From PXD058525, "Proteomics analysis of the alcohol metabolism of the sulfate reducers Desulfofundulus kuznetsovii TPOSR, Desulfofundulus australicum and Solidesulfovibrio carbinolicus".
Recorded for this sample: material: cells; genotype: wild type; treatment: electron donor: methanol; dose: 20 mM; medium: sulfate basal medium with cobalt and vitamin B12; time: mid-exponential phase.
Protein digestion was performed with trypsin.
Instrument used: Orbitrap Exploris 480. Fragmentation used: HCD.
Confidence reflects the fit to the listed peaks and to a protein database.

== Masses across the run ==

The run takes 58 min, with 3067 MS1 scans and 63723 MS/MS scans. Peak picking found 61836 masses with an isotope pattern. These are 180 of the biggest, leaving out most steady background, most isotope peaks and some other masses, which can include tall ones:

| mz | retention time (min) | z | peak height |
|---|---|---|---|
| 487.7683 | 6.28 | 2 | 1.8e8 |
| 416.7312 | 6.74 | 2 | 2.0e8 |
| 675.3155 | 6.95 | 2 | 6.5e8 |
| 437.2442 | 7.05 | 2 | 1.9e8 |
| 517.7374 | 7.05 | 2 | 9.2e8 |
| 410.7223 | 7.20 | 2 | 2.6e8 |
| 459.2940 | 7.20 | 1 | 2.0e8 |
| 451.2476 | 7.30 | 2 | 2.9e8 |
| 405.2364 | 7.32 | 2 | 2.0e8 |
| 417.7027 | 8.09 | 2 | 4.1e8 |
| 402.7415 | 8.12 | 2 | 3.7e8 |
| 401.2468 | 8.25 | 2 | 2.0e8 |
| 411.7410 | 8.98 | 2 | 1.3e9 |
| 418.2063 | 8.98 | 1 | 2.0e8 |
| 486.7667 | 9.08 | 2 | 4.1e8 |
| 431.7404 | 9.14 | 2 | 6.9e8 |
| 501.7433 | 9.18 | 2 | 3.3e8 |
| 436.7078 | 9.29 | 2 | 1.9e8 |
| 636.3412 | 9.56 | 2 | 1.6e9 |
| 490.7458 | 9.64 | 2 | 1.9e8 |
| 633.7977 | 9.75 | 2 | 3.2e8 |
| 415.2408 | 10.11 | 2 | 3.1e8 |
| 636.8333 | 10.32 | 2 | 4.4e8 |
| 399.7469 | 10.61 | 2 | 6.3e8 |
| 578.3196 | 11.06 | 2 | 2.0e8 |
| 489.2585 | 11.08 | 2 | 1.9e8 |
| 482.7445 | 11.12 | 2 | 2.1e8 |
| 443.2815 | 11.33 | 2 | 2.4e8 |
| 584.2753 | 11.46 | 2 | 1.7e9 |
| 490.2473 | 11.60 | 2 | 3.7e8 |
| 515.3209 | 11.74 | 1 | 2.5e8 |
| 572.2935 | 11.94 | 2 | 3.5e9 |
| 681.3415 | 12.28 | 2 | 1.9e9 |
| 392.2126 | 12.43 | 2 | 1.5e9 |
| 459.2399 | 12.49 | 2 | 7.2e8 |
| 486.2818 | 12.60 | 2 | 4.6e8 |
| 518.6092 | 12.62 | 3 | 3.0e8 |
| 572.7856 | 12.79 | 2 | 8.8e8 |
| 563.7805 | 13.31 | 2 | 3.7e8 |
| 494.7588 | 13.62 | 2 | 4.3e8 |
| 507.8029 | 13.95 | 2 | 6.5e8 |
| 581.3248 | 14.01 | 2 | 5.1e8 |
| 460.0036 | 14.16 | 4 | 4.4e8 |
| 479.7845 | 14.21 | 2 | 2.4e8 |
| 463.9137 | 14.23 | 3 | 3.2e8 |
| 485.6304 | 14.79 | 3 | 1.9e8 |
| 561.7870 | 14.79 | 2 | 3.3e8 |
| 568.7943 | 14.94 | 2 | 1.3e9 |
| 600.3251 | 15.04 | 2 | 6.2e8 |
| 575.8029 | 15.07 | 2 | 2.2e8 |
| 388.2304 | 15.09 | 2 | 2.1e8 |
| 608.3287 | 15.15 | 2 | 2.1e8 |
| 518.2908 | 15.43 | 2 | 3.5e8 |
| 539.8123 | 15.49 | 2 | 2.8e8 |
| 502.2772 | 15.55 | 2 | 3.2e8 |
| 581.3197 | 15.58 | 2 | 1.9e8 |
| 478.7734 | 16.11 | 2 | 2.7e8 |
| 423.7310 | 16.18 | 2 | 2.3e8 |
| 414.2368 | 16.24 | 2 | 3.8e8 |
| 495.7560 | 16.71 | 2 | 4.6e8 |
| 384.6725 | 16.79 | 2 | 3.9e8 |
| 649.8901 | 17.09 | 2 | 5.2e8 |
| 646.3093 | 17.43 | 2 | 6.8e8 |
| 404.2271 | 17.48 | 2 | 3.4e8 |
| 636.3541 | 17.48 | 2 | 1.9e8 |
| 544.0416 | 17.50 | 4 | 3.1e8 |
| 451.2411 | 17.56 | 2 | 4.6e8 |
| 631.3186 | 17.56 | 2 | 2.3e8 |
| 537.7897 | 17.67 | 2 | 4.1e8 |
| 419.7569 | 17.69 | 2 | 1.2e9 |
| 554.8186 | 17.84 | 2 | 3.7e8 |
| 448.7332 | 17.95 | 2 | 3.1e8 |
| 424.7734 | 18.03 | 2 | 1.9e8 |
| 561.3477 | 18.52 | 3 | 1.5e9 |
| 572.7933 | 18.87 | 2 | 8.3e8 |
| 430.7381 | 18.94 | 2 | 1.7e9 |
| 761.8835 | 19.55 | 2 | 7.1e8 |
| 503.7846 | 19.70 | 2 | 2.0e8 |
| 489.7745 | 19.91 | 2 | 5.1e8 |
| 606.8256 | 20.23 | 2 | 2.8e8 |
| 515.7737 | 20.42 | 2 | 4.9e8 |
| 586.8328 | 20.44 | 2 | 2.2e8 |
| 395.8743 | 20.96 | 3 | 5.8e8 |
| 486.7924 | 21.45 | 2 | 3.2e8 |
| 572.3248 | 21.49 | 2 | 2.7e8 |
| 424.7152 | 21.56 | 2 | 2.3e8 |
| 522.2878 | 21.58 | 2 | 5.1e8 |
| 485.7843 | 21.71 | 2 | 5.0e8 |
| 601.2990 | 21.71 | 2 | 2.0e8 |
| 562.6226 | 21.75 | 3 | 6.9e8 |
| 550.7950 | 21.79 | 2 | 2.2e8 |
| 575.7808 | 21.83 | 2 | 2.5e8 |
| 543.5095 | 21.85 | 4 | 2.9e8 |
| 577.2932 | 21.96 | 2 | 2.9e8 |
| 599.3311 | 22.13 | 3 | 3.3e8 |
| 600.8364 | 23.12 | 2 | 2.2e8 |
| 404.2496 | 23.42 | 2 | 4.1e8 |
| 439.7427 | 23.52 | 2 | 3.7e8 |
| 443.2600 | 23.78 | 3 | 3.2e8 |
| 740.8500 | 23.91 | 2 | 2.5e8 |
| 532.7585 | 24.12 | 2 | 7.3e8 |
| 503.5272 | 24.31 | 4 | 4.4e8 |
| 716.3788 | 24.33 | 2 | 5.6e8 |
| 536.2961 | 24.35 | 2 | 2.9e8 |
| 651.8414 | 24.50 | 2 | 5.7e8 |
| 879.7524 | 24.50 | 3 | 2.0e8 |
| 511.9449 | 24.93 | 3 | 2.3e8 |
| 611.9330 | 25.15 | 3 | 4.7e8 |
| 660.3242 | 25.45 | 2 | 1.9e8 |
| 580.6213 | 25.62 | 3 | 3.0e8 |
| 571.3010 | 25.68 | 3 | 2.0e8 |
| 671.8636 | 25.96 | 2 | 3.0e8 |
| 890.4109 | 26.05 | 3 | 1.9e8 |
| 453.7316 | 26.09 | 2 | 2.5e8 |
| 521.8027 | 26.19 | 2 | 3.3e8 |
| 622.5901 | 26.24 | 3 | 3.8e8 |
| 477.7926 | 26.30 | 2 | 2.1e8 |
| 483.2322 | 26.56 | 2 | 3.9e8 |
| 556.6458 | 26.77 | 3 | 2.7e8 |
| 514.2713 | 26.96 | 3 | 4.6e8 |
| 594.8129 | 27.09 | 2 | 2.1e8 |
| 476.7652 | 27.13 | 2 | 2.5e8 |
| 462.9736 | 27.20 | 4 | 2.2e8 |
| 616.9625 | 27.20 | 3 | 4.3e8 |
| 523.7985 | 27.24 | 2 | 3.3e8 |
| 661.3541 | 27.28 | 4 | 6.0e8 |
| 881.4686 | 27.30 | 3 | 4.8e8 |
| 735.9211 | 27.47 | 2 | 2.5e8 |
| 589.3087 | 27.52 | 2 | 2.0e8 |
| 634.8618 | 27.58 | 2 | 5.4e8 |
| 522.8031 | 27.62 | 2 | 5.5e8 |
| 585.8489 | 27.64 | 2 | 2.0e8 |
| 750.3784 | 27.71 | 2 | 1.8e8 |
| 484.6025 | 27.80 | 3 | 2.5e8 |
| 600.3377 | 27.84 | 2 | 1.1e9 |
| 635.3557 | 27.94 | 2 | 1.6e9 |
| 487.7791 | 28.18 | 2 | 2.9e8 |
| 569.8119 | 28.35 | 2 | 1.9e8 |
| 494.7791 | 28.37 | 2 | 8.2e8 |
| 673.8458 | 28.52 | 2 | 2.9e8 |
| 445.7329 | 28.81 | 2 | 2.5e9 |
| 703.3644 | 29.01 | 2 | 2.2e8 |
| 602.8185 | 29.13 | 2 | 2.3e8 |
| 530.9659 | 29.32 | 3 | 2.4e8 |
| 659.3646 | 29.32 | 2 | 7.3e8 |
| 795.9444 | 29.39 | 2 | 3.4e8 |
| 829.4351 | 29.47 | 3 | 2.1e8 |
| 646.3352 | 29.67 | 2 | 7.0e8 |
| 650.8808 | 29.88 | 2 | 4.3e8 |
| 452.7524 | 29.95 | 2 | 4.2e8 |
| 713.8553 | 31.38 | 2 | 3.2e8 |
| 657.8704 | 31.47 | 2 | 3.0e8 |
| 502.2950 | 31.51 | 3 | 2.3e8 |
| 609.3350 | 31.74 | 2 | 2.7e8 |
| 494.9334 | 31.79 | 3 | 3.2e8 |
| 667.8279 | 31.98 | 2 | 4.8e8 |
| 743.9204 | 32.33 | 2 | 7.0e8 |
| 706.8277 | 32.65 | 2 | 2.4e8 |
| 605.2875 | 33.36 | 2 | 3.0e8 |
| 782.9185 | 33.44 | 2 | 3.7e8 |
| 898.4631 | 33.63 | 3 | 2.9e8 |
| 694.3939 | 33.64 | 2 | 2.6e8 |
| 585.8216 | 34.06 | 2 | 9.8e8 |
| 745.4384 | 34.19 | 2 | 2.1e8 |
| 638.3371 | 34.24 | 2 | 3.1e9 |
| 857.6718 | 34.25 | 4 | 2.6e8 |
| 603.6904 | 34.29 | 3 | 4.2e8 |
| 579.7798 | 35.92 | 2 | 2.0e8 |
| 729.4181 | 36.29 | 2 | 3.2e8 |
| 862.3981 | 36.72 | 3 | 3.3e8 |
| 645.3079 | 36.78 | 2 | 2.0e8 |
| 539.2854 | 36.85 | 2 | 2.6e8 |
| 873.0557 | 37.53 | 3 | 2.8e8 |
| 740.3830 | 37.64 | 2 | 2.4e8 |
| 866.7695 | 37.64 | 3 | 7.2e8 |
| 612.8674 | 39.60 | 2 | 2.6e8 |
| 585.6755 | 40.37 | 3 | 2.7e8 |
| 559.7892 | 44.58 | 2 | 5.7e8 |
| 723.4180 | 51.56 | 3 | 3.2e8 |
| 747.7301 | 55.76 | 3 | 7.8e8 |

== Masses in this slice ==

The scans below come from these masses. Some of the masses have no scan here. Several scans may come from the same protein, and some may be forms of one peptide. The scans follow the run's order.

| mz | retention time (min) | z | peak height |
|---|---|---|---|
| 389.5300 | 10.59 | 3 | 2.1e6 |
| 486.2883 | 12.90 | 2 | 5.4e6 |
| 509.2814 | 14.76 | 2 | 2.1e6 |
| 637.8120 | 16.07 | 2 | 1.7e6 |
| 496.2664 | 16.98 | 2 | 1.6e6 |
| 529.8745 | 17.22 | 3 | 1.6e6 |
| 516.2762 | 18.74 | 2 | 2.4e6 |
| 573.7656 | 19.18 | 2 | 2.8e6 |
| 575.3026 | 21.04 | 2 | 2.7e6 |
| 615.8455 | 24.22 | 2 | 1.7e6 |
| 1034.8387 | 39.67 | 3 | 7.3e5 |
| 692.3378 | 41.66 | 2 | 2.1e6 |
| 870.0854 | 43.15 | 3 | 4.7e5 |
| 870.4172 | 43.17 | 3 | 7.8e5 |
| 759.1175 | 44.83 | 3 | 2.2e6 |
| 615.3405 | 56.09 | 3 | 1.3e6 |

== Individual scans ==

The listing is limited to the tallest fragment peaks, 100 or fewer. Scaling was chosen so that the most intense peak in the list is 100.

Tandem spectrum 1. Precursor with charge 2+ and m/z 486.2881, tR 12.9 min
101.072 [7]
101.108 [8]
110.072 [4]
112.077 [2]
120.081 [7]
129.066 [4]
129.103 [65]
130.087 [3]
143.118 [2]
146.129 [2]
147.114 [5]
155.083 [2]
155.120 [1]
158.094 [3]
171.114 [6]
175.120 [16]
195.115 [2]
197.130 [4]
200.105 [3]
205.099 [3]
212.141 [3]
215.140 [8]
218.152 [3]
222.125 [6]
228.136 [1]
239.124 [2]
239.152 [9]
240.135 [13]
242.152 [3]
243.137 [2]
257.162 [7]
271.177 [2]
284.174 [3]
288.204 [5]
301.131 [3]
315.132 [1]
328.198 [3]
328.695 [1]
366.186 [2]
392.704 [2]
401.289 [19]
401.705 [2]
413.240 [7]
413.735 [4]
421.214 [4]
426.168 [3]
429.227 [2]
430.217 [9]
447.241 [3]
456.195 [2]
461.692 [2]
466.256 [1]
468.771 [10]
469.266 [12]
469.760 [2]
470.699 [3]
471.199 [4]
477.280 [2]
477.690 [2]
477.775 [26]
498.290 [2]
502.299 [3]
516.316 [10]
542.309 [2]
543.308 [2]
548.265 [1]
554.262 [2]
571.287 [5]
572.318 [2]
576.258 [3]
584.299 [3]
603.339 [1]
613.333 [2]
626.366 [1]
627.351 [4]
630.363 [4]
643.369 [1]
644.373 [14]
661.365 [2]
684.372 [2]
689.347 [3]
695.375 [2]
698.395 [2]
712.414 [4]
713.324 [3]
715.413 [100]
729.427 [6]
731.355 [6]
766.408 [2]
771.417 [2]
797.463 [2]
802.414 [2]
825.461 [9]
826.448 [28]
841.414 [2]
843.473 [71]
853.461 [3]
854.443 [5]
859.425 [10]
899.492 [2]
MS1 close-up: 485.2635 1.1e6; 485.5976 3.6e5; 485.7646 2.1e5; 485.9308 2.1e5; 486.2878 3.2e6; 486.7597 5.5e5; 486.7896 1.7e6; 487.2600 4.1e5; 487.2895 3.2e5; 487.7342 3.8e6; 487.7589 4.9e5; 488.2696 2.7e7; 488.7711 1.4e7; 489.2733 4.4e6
Fragment matches: 175.12 = y1 +R, 288.20 = y2 +L, 401.29 = y3 +L, 516.32 = y4 +D, 644.37 = y5 +Q, 715.41 = y6 +A, 843.47 = y7 +Q, 257.16 = b2 +KQ, 328.20 = b3 +A, 571.29 = b5 +QD, 684.37 = b6 +L, 797.46 = b7 +L, 158.09 = y1-NH3, 271.18 = y2-NH3, 626.37 = y5-H2O, 627.35 = y5-NH3, 825.46 = y7-H2O, 826.45 = y7-NH3, 239.15 = b2-H2O, 240.14 = b2-NH3, 554.26 = b5-NH3, 101.11 = a1, 477.28 = p-H2O^2+, 477.78 = p-NH3^2+, 200.11 = int QA, 315.13 = int AQD, 101.07 = Imm-Q
Best candidate: KQAQDLLR
Estimated probability: 99%
Probably mixed in: LGAFHYHK (2+), giving 147.11 = y1, 171.11 = b2, 242.15 = b3, 284.17 = y2, 584.30 = y4, 689.35 = b6, 859.43 = y7

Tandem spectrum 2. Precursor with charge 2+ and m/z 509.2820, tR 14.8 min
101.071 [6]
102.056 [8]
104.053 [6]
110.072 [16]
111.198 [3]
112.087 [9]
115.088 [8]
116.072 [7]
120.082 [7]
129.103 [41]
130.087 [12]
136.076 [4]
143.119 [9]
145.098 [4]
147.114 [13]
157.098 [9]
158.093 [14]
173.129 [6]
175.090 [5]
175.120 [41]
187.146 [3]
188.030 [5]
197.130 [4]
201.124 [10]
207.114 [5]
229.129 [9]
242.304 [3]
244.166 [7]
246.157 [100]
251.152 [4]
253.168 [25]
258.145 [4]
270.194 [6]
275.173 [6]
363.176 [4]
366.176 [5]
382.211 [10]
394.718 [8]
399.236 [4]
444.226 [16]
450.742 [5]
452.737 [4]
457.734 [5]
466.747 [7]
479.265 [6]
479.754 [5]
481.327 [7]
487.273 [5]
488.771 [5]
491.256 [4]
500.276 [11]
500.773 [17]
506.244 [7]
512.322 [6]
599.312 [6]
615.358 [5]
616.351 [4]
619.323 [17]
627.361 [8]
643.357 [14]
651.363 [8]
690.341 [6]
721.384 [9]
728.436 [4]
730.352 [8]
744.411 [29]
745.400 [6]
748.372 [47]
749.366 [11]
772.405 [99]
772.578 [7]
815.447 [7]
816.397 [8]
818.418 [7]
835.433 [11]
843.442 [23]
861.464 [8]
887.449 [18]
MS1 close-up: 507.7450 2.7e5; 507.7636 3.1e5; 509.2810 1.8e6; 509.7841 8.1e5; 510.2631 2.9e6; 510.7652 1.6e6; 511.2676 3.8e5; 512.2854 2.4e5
Fragment matches: 175.12 = y1 +R, 246.16 = y2 +A, 506.24 = y4 +ME, 619.32 = y5 +L, 748.37 = y6 +E, 452.74 = y7^2+ +R, 270.19 = b2 +IR, 399.24 = b3 +E, 512.32 = b4 +L, 643.36 = b5 +M, 772.41 = b6 +E, 843.44 = b7 +A, 158.09 = y1-NH3, 229.13 = y2-NH3, 730.35 = y6-H2O, 366.18 = y6-NH3^2+, 887.45 = y7-NH3, 444.23 = y7-NH3^2+, 253.17 = b2-NH3, 382.21 = b3-NH3, 744.41 = a6, 815.45 = a7, 500.28 = p-H2O^2+, 500.77 = p-NH3^2+, 102.06 = Imm-E, 104.05 = Imm-M, 112.09 = Imm-R-NH3
Best candidate: IRELMEAR
Estimated probability: 99%

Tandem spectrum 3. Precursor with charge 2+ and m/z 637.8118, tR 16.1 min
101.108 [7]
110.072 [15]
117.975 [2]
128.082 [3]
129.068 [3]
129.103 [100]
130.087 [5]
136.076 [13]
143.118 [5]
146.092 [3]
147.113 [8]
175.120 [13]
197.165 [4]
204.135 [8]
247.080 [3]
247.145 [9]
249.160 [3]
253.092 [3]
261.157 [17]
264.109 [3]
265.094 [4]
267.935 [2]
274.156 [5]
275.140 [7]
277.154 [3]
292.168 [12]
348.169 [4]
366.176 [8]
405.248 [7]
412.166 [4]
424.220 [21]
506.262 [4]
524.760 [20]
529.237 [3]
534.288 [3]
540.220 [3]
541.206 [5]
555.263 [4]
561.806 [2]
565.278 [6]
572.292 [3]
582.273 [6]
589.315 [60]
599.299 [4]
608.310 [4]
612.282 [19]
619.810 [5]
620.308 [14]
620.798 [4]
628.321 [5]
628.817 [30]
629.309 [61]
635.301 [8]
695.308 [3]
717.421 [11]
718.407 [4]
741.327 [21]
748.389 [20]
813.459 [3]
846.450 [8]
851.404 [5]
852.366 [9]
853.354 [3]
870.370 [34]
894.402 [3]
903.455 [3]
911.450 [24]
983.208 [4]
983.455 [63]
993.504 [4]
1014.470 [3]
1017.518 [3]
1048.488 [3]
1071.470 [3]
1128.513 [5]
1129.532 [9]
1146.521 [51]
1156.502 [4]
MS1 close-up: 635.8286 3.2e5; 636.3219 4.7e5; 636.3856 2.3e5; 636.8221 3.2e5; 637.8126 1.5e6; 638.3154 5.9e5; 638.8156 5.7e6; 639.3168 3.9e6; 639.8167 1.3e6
Fragment matches: 147.11 = y1 +K, 204.14 = y2 +G, 261.16 = y3 +G, 424.22 = y4 +Y, 555.26 = y5 +M, 612.28 = y6 +G, 741.33 = y7 +E, 870.37 = y8 +E, 983.46 = y9 +I, 1146.52 = y10 +Y, 292.17 = b2 +KY, 405.25 = b3 +I, 534.29 = b4 +E, 851.40 = b7 +EGM, 1014.47 = b8 +Y, 1128.51 = b10 +GG, 129.10 = y1-H2O, 130.09 = y1-NH3, 852.37 = y8-H2O, 853.35 = y8-NH3, 274.16 = b2-H2O, 275.14 = b2-NH3, 101.11 = a1, 136.08 = Imm-Y
Best candidate: KYIEEGMYGGK
Estimated probability: 99%

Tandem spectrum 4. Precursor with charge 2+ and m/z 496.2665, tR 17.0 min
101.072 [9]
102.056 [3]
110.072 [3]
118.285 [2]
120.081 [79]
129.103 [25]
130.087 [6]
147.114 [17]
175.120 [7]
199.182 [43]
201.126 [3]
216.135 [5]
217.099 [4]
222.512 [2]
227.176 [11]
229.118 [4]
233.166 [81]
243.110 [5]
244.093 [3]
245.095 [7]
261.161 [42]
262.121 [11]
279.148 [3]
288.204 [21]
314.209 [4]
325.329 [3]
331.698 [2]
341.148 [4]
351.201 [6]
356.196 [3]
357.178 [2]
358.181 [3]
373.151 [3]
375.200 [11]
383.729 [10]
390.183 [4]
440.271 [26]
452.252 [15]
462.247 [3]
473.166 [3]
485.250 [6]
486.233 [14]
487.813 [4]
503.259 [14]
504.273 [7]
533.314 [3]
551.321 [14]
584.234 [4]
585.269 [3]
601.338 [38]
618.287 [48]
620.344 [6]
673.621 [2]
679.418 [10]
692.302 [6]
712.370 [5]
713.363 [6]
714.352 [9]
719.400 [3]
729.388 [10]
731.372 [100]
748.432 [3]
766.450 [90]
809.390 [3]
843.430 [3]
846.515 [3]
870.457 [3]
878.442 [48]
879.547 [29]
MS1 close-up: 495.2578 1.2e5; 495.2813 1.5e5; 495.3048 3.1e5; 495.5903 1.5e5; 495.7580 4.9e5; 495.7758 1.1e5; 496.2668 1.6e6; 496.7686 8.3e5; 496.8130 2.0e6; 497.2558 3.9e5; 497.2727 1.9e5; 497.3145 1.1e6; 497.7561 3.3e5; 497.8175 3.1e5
Fragment matches: 147.11 = y1 +K, 375.20 = y3 +NN, 503.26 = y4 +Q, 618.29 = y5 +D, 878.44 = y7 +FI, 261.16 = b2 +IF, 731.37 = b6, 129.10 = y1-H2O, 130.09 = y1-NH3, 485.25 = y4-H2O, 486.23 = y4-NH3, 713.36 = b6-H2O, 714.35 = b6-NH3, 233.17 = a2, 201.13 = int ID-CO, 229.12 = int ID, 243.11 = int QN, 244.09 = int DQ, 357.18 = int IDQ, 101.07 = Imm-Q, 120.08 = Imm-F
Best candidate: IFIDQNNK
Estimated probability: 99%
Probably mixed in: ILSKVTGFK (2+), giving 227.18 = b2, 314.21 = b3, 452.25 = y4, 551.32 = y5, 679.42 = y6, 766.45 = y7, 846.52 = b8

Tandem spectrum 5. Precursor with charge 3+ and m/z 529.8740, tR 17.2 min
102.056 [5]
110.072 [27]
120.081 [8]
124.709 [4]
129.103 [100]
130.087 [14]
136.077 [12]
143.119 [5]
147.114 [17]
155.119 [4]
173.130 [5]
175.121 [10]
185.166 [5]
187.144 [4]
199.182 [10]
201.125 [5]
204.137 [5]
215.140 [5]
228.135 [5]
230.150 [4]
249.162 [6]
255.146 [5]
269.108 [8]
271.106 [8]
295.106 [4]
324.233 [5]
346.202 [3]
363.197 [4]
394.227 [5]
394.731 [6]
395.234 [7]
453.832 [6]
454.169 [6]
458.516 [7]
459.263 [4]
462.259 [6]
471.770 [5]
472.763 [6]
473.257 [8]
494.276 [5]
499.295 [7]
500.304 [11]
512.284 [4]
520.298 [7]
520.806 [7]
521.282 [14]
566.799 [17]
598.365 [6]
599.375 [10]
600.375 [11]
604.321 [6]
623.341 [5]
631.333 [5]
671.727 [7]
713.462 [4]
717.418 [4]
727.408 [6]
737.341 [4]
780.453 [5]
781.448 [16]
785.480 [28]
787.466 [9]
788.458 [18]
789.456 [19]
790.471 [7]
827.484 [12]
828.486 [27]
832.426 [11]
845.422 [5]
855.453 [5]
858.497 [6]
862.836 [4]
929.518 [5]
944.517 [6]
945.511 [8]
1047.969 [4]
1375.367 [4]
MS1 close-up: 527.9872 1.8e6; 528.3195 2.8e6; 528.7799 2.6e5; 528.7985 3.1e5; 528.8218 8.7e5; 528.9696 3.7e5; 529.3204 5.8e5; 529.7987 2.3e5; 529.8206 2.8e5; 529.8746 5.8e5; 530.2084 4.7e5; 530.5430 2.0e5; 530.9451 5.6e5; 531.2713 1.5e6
Fragment matches: nothing assigned
Best candidate: no reliable match

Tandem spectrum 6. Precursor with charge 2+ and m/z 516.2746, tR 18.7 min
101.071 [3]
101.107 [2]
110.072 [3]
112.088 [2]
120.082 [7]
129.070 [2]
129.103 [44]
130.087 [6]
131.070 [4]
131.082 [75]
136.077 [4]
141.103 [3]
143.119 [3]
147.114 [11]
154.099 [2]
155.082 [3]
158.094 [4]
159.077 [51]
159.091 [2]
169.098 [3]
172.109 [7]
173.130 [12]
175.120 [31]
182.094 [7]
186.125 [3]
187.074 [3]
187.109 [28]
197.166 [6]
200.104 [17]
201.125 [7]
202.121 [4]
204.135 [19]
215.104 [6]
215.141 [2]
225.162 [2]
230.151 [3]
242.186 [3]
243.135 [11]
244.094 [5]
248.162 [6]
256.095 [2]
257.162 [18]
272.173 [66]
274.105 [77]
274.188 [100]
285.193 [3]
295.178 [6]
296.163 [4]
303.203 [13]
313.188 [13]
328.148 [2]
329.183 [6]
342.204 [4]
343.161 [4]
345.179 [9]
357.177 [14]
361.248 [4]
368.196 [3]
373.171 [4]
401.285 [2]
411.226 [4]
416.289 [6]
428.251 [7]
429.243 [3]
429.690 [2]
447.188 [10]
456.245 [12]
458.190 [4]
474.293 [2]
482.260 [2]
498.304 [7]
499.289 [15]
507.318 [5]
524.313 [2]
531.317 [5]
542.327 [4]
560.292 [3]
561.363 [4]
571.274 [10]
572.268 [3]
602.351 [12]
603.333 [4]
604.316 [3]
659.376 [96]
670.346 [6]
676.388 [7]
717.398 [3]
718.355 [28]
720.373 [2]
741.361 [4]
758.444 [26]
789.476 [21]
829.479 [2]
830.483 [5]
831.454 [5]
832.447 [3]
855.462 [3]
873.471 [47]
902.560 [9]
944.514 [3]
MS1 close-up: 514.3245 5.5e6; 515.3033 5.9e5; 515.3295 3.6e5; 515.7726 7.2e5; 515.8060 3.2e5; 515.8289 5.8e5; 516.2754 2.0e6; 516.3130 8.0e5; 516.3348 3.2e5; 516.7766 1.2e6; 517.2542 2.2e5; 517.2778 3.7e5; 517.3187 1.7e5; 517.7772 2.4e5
Fragment matches: 147.11 = y1 +K, 204.14 = y2 +G, 303.20 = y3 +V, 416.29 = y4 +L, 531.32 = y5 +D, 602.35 = y6 +A, 659.38 = y7 +G, 758.44 = y8 +V, 873.47 = y9 +D, 944.51 = y10 +A, 159.08 = b2 +SA, 274.11 = b3 +D, 373.17 = b4 +V, 129.10 = y1-H2O, 130.09 = y1-NH3, 186.13 = y2-H2O, 187.11 = y2-NH3, 285.19 = y3-H2O, 855.46 = y9-H2O, 256.10 = b3-H2O, 131.08 = a2, 345.18 = a4, 187.07 = int AD, 215.10 = int DV, 244.09 = int GAD, 343.16 = int ADVG, 357.18 = int GADL, 101.11 = Imm-K
Best candidate: SADVGADLVGK
Estimated probability: 99%

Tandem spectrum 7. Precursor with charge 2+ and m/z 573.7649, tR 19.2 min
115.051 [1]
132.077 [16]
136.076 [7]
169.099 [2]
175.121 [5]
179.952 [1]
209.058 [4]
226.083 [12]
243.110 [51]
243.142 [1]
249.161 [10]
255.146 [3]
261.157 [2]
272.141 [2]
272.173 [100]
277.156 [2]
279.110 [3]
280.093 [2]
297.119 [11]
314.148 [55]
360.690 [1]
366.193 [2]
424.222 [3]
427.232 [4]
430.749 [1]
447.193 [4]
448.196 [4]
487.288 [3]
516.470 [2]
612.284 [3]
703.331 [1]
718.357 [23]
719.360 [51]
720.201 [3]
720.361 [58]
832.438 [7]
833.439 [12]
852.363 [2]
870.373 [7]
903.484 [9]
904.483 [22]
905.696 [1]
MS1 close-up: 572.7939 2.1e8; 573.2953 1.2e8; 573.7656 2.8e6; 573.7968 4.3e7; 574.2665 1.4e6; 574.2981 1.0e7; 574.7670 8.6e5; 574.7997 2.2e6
Relative to scan 3, the neutral mass is about 128.09 Da lighter. Shared peaks include scan 3's y3, y4, y6 and y8. Shifted by that mass: that scan's b3 to 277.16 (b2 here).
Fragment matches: 261.16 = y3 +GGK, 424.22 = y4 +Y, 612.28 = y6 +GM, 870.37 = y8 +EE, 277.16 = b2 +YI, 852.36 = y8-H2O, 249.16 = a2, 136.08 = Imm-Y
Best candidate: YIEEGMYGGK
Estimated probability: 90%

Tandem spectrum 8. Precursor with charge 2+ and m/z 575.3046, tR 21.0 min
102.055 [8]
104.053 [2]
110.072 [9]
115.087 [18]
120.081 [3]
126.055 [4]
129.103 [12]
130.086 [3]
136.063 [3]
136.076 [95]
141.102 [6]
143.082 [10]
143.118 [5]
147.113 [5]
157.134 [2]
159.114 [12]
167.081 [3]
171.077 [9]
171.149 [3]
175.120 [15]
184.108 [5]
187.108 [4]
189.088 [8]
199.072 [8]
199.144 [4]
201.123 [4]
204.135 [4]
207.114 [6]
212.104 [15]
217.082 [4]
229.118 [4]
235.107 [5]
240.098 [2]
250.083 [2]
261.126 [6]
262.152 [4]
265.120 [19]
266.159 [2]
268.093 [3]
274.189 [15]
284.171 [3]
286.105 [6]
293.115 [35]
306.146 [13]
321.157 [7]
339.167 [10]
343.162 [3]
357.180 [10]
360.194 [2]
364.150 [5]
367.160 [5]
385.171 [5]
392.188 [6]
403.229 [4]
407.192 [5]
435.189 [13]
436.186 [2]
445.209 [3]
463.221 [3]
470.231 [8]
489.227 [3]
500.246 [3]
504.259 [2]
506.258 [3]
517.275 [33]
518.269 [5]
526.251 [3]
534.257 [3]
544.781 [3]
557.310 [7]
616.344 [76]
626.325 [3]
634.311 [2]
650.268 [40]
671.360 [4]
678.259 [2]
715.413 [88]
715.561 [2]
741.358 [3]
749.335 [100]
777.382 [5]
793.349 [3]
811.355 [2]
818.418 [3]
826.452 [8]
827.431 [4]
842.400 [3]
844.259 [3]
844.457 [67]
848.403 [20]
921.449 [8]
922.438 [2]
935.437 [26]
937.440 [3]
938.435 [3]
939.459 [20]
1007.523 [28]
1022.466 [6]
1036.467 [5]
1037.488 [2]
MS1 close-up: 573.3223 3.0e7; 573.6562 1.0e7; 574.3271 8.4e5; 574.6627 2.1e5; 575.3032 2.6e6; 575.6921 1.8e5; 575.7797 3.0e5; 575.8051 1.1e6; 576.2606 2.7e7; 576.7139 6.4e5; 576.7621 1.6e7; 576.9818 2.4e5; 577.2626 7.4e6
Fragment matches: 175.12 = y1 +R, 274.19 = y2 +V, 403.23 = y3 +E, 517.28 = y4 +N, 616.34 = y5 +V, 715.41 = y6 +V, 844.46 = y7 +E, 1007.52 = y8 +Y, 504.26 = y8^2+, 143.08 = b2 +AA, 306.15 = b3 +Y, 435.19 = b4 +E, 534.26 = b5 +V, 500.25 = y4-NH3, 826.45 = y7-H2O, 827.43 = y7-NH3, 115.09 = a2, 407.19 = a4, 171.15 = int VV-CO, 199.14 = int VV, 201.12 = int EV-CO, 207.11 = int AY-CO, 229.12 = int EV, 235.11 = int AY, 265.12 = int YE-CO, 293.12 = int YE, 343.16 = int VNE, 364.15 = int AYE, 463.22 = int AYEV, 102.06 = Imm-E, 136.08 = Imm-Y
Best candidate: AAYEVVNEVR
Estimated probability: 99%

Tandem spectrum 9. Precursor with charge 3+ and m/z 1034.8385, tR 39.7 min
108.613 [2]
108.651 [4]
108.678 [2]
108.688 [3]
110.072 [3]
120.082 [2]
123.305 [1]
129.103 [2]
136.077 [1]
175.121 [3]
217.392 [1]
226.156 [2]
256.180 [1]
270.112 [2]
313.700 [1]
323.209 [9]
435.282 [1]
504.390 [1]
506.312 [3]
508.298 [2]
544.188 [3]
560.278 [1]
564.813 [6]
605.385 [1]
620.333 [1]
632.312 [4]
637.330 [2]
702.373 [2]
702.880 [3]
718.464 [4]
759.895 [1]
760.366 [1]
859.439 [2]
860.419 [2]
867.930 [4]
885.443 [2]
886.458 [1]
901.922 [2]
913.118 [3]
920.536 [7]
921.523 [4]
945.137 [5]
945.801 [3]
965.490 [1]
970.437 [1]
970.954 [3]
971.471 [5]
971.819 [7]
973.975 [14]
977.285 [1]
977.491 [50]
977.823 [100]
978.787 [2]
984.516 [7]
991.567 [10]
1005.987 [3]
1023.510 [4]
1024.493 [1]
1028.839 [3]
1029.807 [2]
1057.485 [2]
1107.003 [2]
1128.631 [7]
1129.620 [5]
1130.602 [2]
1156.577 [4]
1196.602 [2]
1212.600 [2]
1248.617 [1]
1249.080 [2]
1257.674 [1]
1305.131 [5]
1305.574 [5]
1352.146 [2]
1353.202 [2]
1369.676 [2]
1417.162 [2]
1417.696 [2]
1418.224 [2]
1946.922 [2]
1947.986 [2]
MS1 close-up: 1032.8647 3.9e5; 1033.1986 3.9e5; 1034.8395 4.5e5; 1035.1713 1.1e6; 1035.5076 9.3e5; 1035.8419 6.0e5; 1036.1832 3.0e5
Fragment matches: 175.12 = y1 +R, 435.28 = y3 +FI, 506.31 = y4 +A, 605.39 = y5 +V, 718.46 = y6 +L, 920.54 = y8 +SD, 991.57 = y9 +A, 1128.63 = y10 +H, 564.81 = y10^2+, 702.37 = y12^2+ +FQ, 759.90 = y13^2+ +D, 867.93 = y15^2+ +SE, 1946.92 = y17 +PD, 973.98 = y17^2+, 1023.51 = y18^2+ +V, 945.14 = y25^3+, 977.49 = y26^3+ +P, 270.11 = b3 +GDP, 1057.49 = b10, 1156.58 = b11 +V, 620.33 = y11-NH3^2+, 1028.84 = p-H2O^3+, 323.21 = int PPK, 110.07 = Imm-H, 120.08 = Imm-F, 702.88 = y12^2+ iso1, 977.82 = y26^3+ iso1
Best candidate: GDPPKGQETFVPDSEDFQHASDLVAFIR
Estimated probability: 90%

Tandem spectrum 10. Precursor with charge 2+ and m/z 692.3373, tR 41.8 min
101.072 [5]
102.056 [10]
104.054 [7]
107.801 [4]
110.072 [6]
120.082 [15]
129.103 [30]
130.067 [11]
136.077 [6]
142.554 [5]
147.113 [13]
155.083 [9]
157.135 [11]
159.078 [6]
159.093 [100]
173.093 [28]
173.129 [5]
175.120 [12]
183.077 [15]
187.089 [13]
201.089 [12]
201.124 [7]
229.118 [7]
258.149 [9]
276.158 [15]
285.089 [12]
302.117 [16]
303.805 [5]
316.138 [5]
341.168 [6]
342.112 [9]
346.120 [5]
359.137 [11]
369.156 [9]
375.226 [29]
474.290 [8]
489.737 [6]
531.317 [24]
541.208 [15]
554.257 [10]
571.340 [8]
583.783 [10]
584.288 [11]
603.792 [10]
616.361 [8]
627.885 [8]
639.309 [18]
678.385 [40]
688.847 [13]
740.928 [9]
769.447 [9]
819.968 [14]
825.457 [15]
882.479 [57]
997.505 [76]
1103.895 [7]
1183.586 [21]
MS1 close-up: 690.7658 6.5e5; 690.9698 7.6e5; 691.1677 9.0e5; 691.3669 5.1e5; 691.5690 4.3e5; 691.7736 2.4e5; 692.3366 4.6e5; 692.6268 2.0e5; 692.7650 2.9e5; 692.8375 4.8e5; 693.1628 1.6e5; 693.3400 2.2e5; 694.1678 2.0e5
Fragment matches: 147.11 = y1 +K, 276.16 = y2 +E, 375.23 = y3 +V, 474.29 = y4 +V, 531.32 = y5 +G, 678.39 = y6 +F, 825.46 = y7 +F, 882.48 = y8 +G, 997.51 = y9 +D, 1183.59 = y10 +W, 201.09 = b2 +EA, 129.10 = y1-H2O, 258.15 = y2-H2O, 583.78 = y10-NH3^2+, 183.08 = b2-H2O, 369.16 = b3-H2O, 541.21 = b5-H2O, 102.06 = a1, 173.09 = a2, 201.12 = int VE-CO, 229.12 = int VE, 302.12 = int WD, 359.14 = int WDG, 120.08 = Imm-F, 159.09 = Imm-W, 584.29 = y10-NH3^2+ iso1
Best candidate: EAWDGFFGVVEK
Estimated probability: 99%

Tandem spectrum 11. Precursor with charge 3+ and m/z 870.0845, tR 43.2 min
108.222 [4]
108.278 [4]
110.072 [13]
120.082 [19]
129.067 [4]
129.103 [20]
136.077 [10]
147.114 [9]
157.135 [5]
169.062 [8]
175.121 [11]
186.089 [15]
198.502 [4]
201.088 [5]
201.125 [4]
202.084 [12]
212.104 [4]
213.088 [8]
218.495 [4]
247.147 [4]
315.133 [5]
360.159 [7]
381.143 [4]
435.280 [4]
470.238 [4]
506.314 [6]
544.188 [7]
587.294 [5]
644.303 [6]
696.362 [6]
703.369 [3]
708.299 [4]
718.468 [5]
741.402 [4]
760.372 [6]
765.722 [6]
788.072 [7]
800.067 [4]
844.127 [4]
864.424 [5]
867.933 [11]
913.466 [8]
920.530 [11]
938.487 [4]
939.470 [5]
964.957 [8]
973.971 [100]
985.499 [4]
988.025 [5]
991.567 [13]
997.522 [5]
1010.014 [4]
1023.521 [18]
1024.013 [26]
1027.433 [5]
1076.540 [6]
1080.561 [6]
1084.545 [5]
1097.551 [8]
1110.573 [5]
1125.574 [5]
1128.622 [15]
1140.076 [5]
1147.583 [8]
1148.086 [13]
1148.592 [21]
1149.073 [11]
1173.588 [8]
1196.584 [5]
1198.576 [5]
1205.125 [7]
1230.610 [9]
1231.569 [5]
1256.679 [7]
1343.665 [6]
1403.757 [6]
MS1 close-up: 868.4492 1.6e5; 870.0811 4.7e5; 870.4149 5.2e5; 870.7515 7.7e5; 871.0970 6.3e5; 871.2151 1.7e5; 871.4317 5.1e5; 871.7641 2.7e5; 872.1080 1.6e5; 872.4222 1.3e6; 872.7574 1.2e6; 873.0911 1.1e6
Compared with scan 9, this peptide measures about 494.26 Da lighter. The peaks in common include scan 9's y3, y4, y6, y8, y9, y10, y15^2+ and y17^2+.
Fragment matches: 175.12 = y1 +R, 435.28 = y3 +FI, 506.31 = y4 +A, 718.47 = y6 +LV, 920.53 = y8 +SD, 991.57 = y9 +A, 1128.62 = y10 +H, 1256.68 = y11 +Q, 1403.76 = y12 +F, 867.93 = y15^2+ +SED, 973.97 = y17^2+ +PD, 186.09 = b2 +GQ, 315.13 = b3 +E, 169.06 = b2-NH3, 110.07 = Imm-H, 120.08 = Imm-F
Best candidate: GQETFVPDSEDFQHASDLVAFIR
Estimated probability: 99%

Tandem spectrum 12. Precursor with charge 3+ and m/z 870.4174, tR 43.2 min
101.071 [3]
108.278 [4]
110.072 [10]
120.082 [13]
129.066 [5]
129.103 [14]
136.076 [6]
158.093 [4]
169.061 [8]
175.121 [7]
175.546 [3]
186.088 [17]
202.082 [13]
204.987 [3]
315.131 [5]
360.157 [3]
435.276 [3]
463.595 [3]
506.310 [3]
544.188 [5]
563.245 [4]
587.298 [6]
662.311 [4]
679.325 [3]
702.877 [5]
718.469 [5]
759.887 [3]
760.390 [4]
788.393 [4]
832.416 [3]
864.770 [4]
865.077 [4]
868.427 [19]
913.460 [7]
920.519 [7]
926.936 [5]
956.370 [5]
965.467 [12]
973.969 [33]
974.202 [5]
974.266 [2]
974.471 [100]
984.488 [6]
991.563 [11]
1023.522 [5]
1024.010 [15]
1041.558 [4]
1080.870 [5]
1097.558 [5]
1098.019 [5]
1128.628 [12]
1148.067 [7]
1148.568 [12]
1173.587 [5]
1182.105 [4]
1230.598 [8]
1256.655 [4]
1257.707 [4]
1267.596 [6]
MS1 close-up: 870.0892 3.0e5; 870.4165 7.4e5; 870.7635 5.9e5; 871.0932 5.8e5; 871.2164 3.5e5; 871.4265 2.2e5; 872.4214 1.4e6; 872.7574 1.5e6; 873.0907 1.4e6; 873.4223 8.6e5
Relative to scan 11, the neutral mass is about 1.00 Da heavier. Shared peaks include scan 11's b3, y1, y3, y4, y6, y8, y9 and y10. Shifted by that mass, divided by the ion's charge: scan 11's y15^2+ to 868.43, y17^2+ to 974.47.
Fragment matches: 175.12 = y1 +R, 435.28 = y3 +FI, 506.31 = y4 +A, 718.47 = y6 +LV, 920.52 = y8 +SD, 991.56 = y9 +A, 1128.63 = y10 +H, 702.88 = y12^2+ +FQ[Deamidated], 760.39 = y13^2+ +D, 868.43 = y15^2+ +SE, 974.47 = y17^2+ +PD, 1024.01 = y18^2+ +V, 1097.56 = y19^2+ +F, 1148.07 = y20^2+ +T, 186.09 = b2 +GQ, 315.13 = b3 +E, 563.25 = b5 +TF, 662.31 = b6 +V, 965.47 = y17-H2O^2+, 1267.60 = y22-H2O^2+, 169.06 = b2-NH3, 158.09 = a2, 101.07 = Imm-Q, 110.07 = Imm-H, 120.08 = Imm-F, 1148.57 = y20^2+ iso1
Best candidate: GQETFVPDSEDFQ[Deamidated]HASDLVAFIR
Estimated probability: 95%

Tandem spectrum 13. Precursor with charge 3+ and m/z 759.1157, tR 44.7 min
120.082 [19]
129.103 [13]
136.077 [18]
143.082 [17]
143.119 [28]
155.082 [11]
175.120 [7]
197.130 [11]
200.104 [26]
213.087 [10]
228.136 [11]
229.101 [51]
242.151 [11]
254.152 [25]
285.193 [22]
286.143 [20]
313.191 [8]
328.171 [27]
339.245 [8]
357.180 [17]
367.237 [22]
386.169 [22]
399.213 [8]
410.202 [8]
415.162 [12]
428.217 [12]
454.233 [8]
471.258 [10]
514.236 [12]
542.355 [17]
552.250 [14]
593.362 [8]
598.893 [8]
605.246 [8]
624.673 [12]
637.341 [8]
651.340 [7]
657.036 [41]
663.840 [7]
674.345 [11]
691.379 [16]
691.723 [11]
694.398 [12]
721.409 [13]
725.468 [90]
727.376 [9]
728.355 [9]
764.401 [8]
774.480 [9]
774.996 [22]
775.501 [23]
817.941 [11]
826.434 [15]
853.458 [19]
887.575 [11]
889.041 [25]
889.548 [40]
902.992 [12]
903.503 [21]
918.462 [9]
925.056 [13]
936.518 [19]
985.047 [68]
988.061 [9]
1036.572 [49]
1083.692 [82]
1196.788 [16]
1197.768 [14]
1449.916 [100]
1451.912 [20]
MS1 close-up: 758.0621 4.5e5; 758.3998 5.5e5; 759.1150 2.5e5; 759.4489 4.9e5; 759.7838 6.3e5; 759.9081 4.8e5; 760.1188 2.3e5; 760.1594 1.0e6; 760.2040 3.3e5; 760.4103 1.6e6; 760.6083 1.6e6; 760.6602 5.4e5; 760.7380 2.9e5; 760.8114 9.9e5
Fragment matches: 175.12 = y1 +R, 774.48 = y7, 887.58 = y8 +L, 1083.69 = y10 +PV, 542.36 = y10^2+, 1196.79 = y11 +L, 598.89 = y11^2+, 1449.92 = y14 +PGV, 725.47 = y14^2+, 775.00 = y15^2+ +V, 889.04 = y17^2+ +PM, 143.08 = b2 +AA, 200.10 = b3 +G, 313.19 = b4 +I, 428.22 = b5 +D, 826.43 = b9, 410.20 = b5-H2O, 285.19 = a4, 242.15 = int AGI, 254.15 = int VPG, 286.14 = int GID, 328.17 = int PMV, 357.18 = int AGID, 367.24 = int PGVL, 775.50 = y15^2+ iso1, 889.55 = y17^2+ iso1
Best candidate: AAGIDAPMVPGVLPVLSLASIKR
Estimated probability: 99%

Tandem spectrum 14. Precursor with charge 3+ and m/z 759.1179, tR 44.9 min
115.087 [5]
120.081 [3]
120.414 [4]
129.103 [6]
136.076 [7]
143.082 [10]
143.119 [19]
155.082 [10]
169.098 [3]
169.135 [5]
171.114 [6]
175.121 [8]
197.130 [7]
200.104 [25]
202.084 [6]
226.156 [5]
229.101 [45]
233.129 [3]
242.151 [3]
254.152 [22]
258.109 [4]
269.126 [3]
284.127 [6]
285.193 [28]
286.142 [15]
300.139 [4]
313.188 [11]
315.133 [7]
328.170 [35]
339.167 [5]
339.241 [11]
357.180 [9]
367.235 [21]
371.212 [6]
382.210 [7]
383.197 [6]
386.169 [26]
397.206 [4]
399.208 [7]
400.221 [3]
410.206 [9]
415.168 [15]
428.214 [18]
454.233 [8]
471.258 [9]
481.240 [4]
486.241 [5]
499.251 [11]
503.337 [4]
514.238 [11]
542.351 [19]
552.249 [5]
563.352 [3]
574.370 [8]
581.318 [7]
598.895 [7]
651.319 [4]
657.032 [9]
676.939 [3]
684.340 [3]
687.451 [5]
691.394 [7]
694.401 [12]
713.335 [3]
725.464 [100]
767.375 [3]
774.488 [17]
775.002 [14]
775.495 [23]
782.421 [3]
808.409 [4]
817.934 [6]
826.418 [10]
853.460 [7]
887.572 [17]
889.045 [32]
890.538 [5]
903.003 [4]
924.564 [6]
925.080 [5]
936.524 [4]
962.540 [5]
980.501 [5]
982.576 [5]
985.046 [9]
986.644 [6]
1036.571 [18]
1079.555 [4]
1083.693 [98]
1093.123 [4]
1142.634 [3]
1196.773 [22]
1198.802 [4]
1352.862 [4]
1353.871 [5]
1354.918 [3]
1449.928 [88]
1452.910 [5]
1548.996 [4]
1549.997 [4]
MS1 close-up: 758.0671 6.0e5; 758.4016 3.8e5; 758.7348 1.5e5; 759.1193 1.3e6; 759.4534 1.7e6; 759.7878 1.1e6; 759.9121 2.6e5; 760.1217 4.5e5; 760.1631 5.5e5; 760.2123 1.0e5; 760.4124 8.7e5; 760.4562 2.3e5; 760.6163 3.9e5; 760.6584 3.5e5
Same precursor as scan 13 and at about the same time. The peaks in common include that scan's y10, y10^2+, y11, y11^2+, y14, y14^2+, y15^2+ and y17^2+.
Fragment matches: 175.12 = y1 +R, 503.34 = y4 +SIK, 574.37 = y5 +A, 687.45 = y6 +L, 774.49 = y7 +S, 887.57 = y8 +L, 986.64 = y9 +V, 1083.69 = y10 +P, 542.35 = y10^2+, 1196.77 = y11 +L, 598.90 = y11^2+, 1352.86 = y13 +GV, 676.94 = y13^2+, 1449.93 = y14 +P, 725.46 = y14^2+, 1549.00 = y15 +V, 775.00 = y15^2+, 889.05 = y17^2+ +PM, 924.56 = y18^2+ +A, 143.08 = b2 +AA, 200.10 = b3 +G, 313.19 = b4 +I, 428.21 = b5 +D, 499.25 = b6 +A, 826.42 = b9 +PMV, 980.50 = b11 +PG, 1079.56 = b12 +V, 410.21 = b5-H2O, 481.24 = b6-H2O, 808.41 = b9-H2O, 115.09 = a2, 285.19 = a4, 400.22 = a5, 471.26 = a6, 143.12 = int GI-CO, 155.08 = int PG, 169.10 = int AP, 169.14 = int VP-CO, 171.11 = int GI, 197.13 = int VP, 229.10 = int PM, 242.15 = int AGI, 254.15 = int VPG, 284.13 = int DAP, 286.14 = int GID, 300.14 = int APM, 328.17 = int PMV, 357.18 = int AGID, 367.24 = int PGVL, 399.21 = int APMV, 415.17 = int DAPM, 581.32 = int PMVPGV, 1353.87 = y13 iso1, 1550.00 = y15 iso1
Best candidate: AAGIDAPMVPGVLPVLSLASIKR
Estimated probability: 99%

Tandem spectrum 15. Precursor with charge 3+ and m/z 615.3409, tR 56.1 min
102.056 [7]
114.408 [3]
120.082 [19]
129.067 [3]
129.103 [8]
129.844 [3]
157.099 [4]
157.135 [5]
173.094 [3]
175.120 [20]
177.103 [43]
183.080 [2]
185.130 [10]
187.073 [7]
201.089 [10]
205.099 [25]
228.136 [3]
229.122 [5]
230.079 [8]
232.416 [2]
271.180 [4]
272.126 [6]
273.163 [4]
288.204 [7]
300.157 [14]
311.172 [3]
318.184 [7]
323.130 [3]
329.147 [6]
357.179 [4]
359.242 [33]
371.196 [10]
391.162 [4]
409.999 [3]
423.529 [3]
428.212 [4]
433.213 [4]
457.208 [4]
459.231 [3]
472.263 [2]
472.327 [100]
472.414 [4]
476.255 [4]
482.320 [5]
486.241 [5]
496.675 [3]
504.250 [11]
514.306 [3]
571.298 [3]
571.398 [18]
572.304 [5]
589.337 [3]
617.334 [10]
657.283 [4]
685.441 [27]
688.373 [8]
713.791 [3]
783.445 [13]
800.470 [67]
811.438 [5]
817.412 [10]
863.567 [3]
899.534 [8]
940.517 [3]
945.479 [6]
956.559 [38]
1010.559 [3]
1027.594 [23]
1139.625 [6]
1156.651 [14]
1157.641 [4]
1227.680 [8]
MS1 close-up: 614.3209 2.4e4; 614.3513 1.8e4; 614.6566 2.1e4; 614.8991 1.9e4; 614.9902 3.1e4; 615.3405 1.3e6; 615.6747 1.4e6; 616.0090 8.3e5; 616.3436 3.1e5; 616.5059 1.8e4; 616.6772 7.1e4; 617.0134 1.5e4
Fragment matches: 175.12 = y1 +R, 288.20 = y2 +L, 359.24 = y3 +A, 472.33 = y4 +L, 571.40 = y5 +V, 685.44 = y6 +N, 800.47 = y7 +D, 899.53 = y8 +V, 956.56 = y9 +G, 1027.59 = y10 +A, 514.31 = y10^2+, 1156.65 = y11 +E, 1227.68 = y12 +A, 205.10 = b2 +GF, 318.18 = b3 +L, 433.21 = b4 +D, 504.25 = b5 +A, 617.33 = b6 +L, 688.37 = b7 +A, 817.41 = b8 +E, 945.48 = b10 +AG, 271.18 = y2-NH3, 783.45 = y7-NH3, 1010.56 = y10-NH3, 1139.63 = y11-NH3, 486.24 = b5-H2O, 177.10 = a2, 476.26 = a5, 589.34 = a6, 129.07 = int AG, 129.10 = int GV-CO, 157.10 = int GV, 157.14 = int AL-CO, 173.09 = int AE-CO, 183.08 = int AE-H2O, 185.13 = int AL, 187.07 = int DA, 201.09 = int AE, 228.14 = int AGV, 229.12 = int LD, 230.08 = int DN, 272.13 = int AEA, 300.16 = int LDA, 329.15 = int VDN, 357.18 = int EAGV, 371.20 = int DALA, 102.06 = Imm-E, 120.08 = Imm-F
Best candidate: GFLDALAEAGVDNVLALR
Estimated probability: 99%

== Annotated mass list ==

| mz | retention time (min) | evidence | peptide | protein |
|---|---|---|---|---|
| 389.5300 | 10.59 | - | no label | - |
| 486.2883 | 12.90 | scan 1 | KQAQDLLR | metF |
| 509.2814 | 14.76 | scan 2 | IRELMEAR | metF |
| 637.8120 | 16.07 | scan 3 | KYIEEGMYGGK | hppA |
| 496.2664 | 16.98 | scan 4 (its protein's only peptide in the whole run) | IFIDQNNK | Lipoprotein (A0A4P6HIR1) (rests on one peptide) |
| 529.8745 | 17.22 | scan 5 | no label | - |
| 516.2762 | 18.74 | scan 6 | SADVGADLVGK | hppA |
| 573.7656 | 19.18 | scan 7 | YIEEGMYGGK | hppA |
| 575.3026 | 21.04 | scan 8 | AAYEVVNEVR | hppA |
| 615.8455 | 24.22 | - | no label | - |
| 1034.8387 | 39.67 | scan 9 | GDPPKGQETFVPDSEDFQHASDLVAFIR | metF |
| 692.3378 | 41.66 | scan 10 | EAWDGFFGVVEK | metF |
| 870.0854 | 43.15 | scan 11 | GQETFVPDSEDFQHASDLVAFIR | metF |
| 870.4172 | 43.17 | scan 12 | GQETFVPDSEDFQ[Deamidated]HASDLVAFIR | metF |
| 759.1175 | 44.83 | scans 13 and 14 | AAGIDAPMVPGVLPVLSLASIKR | metF |
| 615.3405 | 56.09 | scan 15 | GFLDALAEAGVDNVLALR | metF |

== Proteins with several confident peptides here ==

- Scans 1, 2, 9, 10, 11, 12, 13, 14 and 15: 7 peptides of Methylenetetrahydrofolate reductase (metF, A0A4P6HMD2, Solidesulfovibrio carbinolicus). These scans cover residues 3-10, 25-36, 90-135, 196-218 and 257-264 of its 290 residues.
- Scans 3, 6, 7 and 8: 4 peptides of K(+)-insensitive pyrophosphate-energized proton pump (hppA, A0A1M4S9D3, Desulfofundulus australicus). These scans cover residues 174-184, 513-522 and 608-618 of its 667 residues.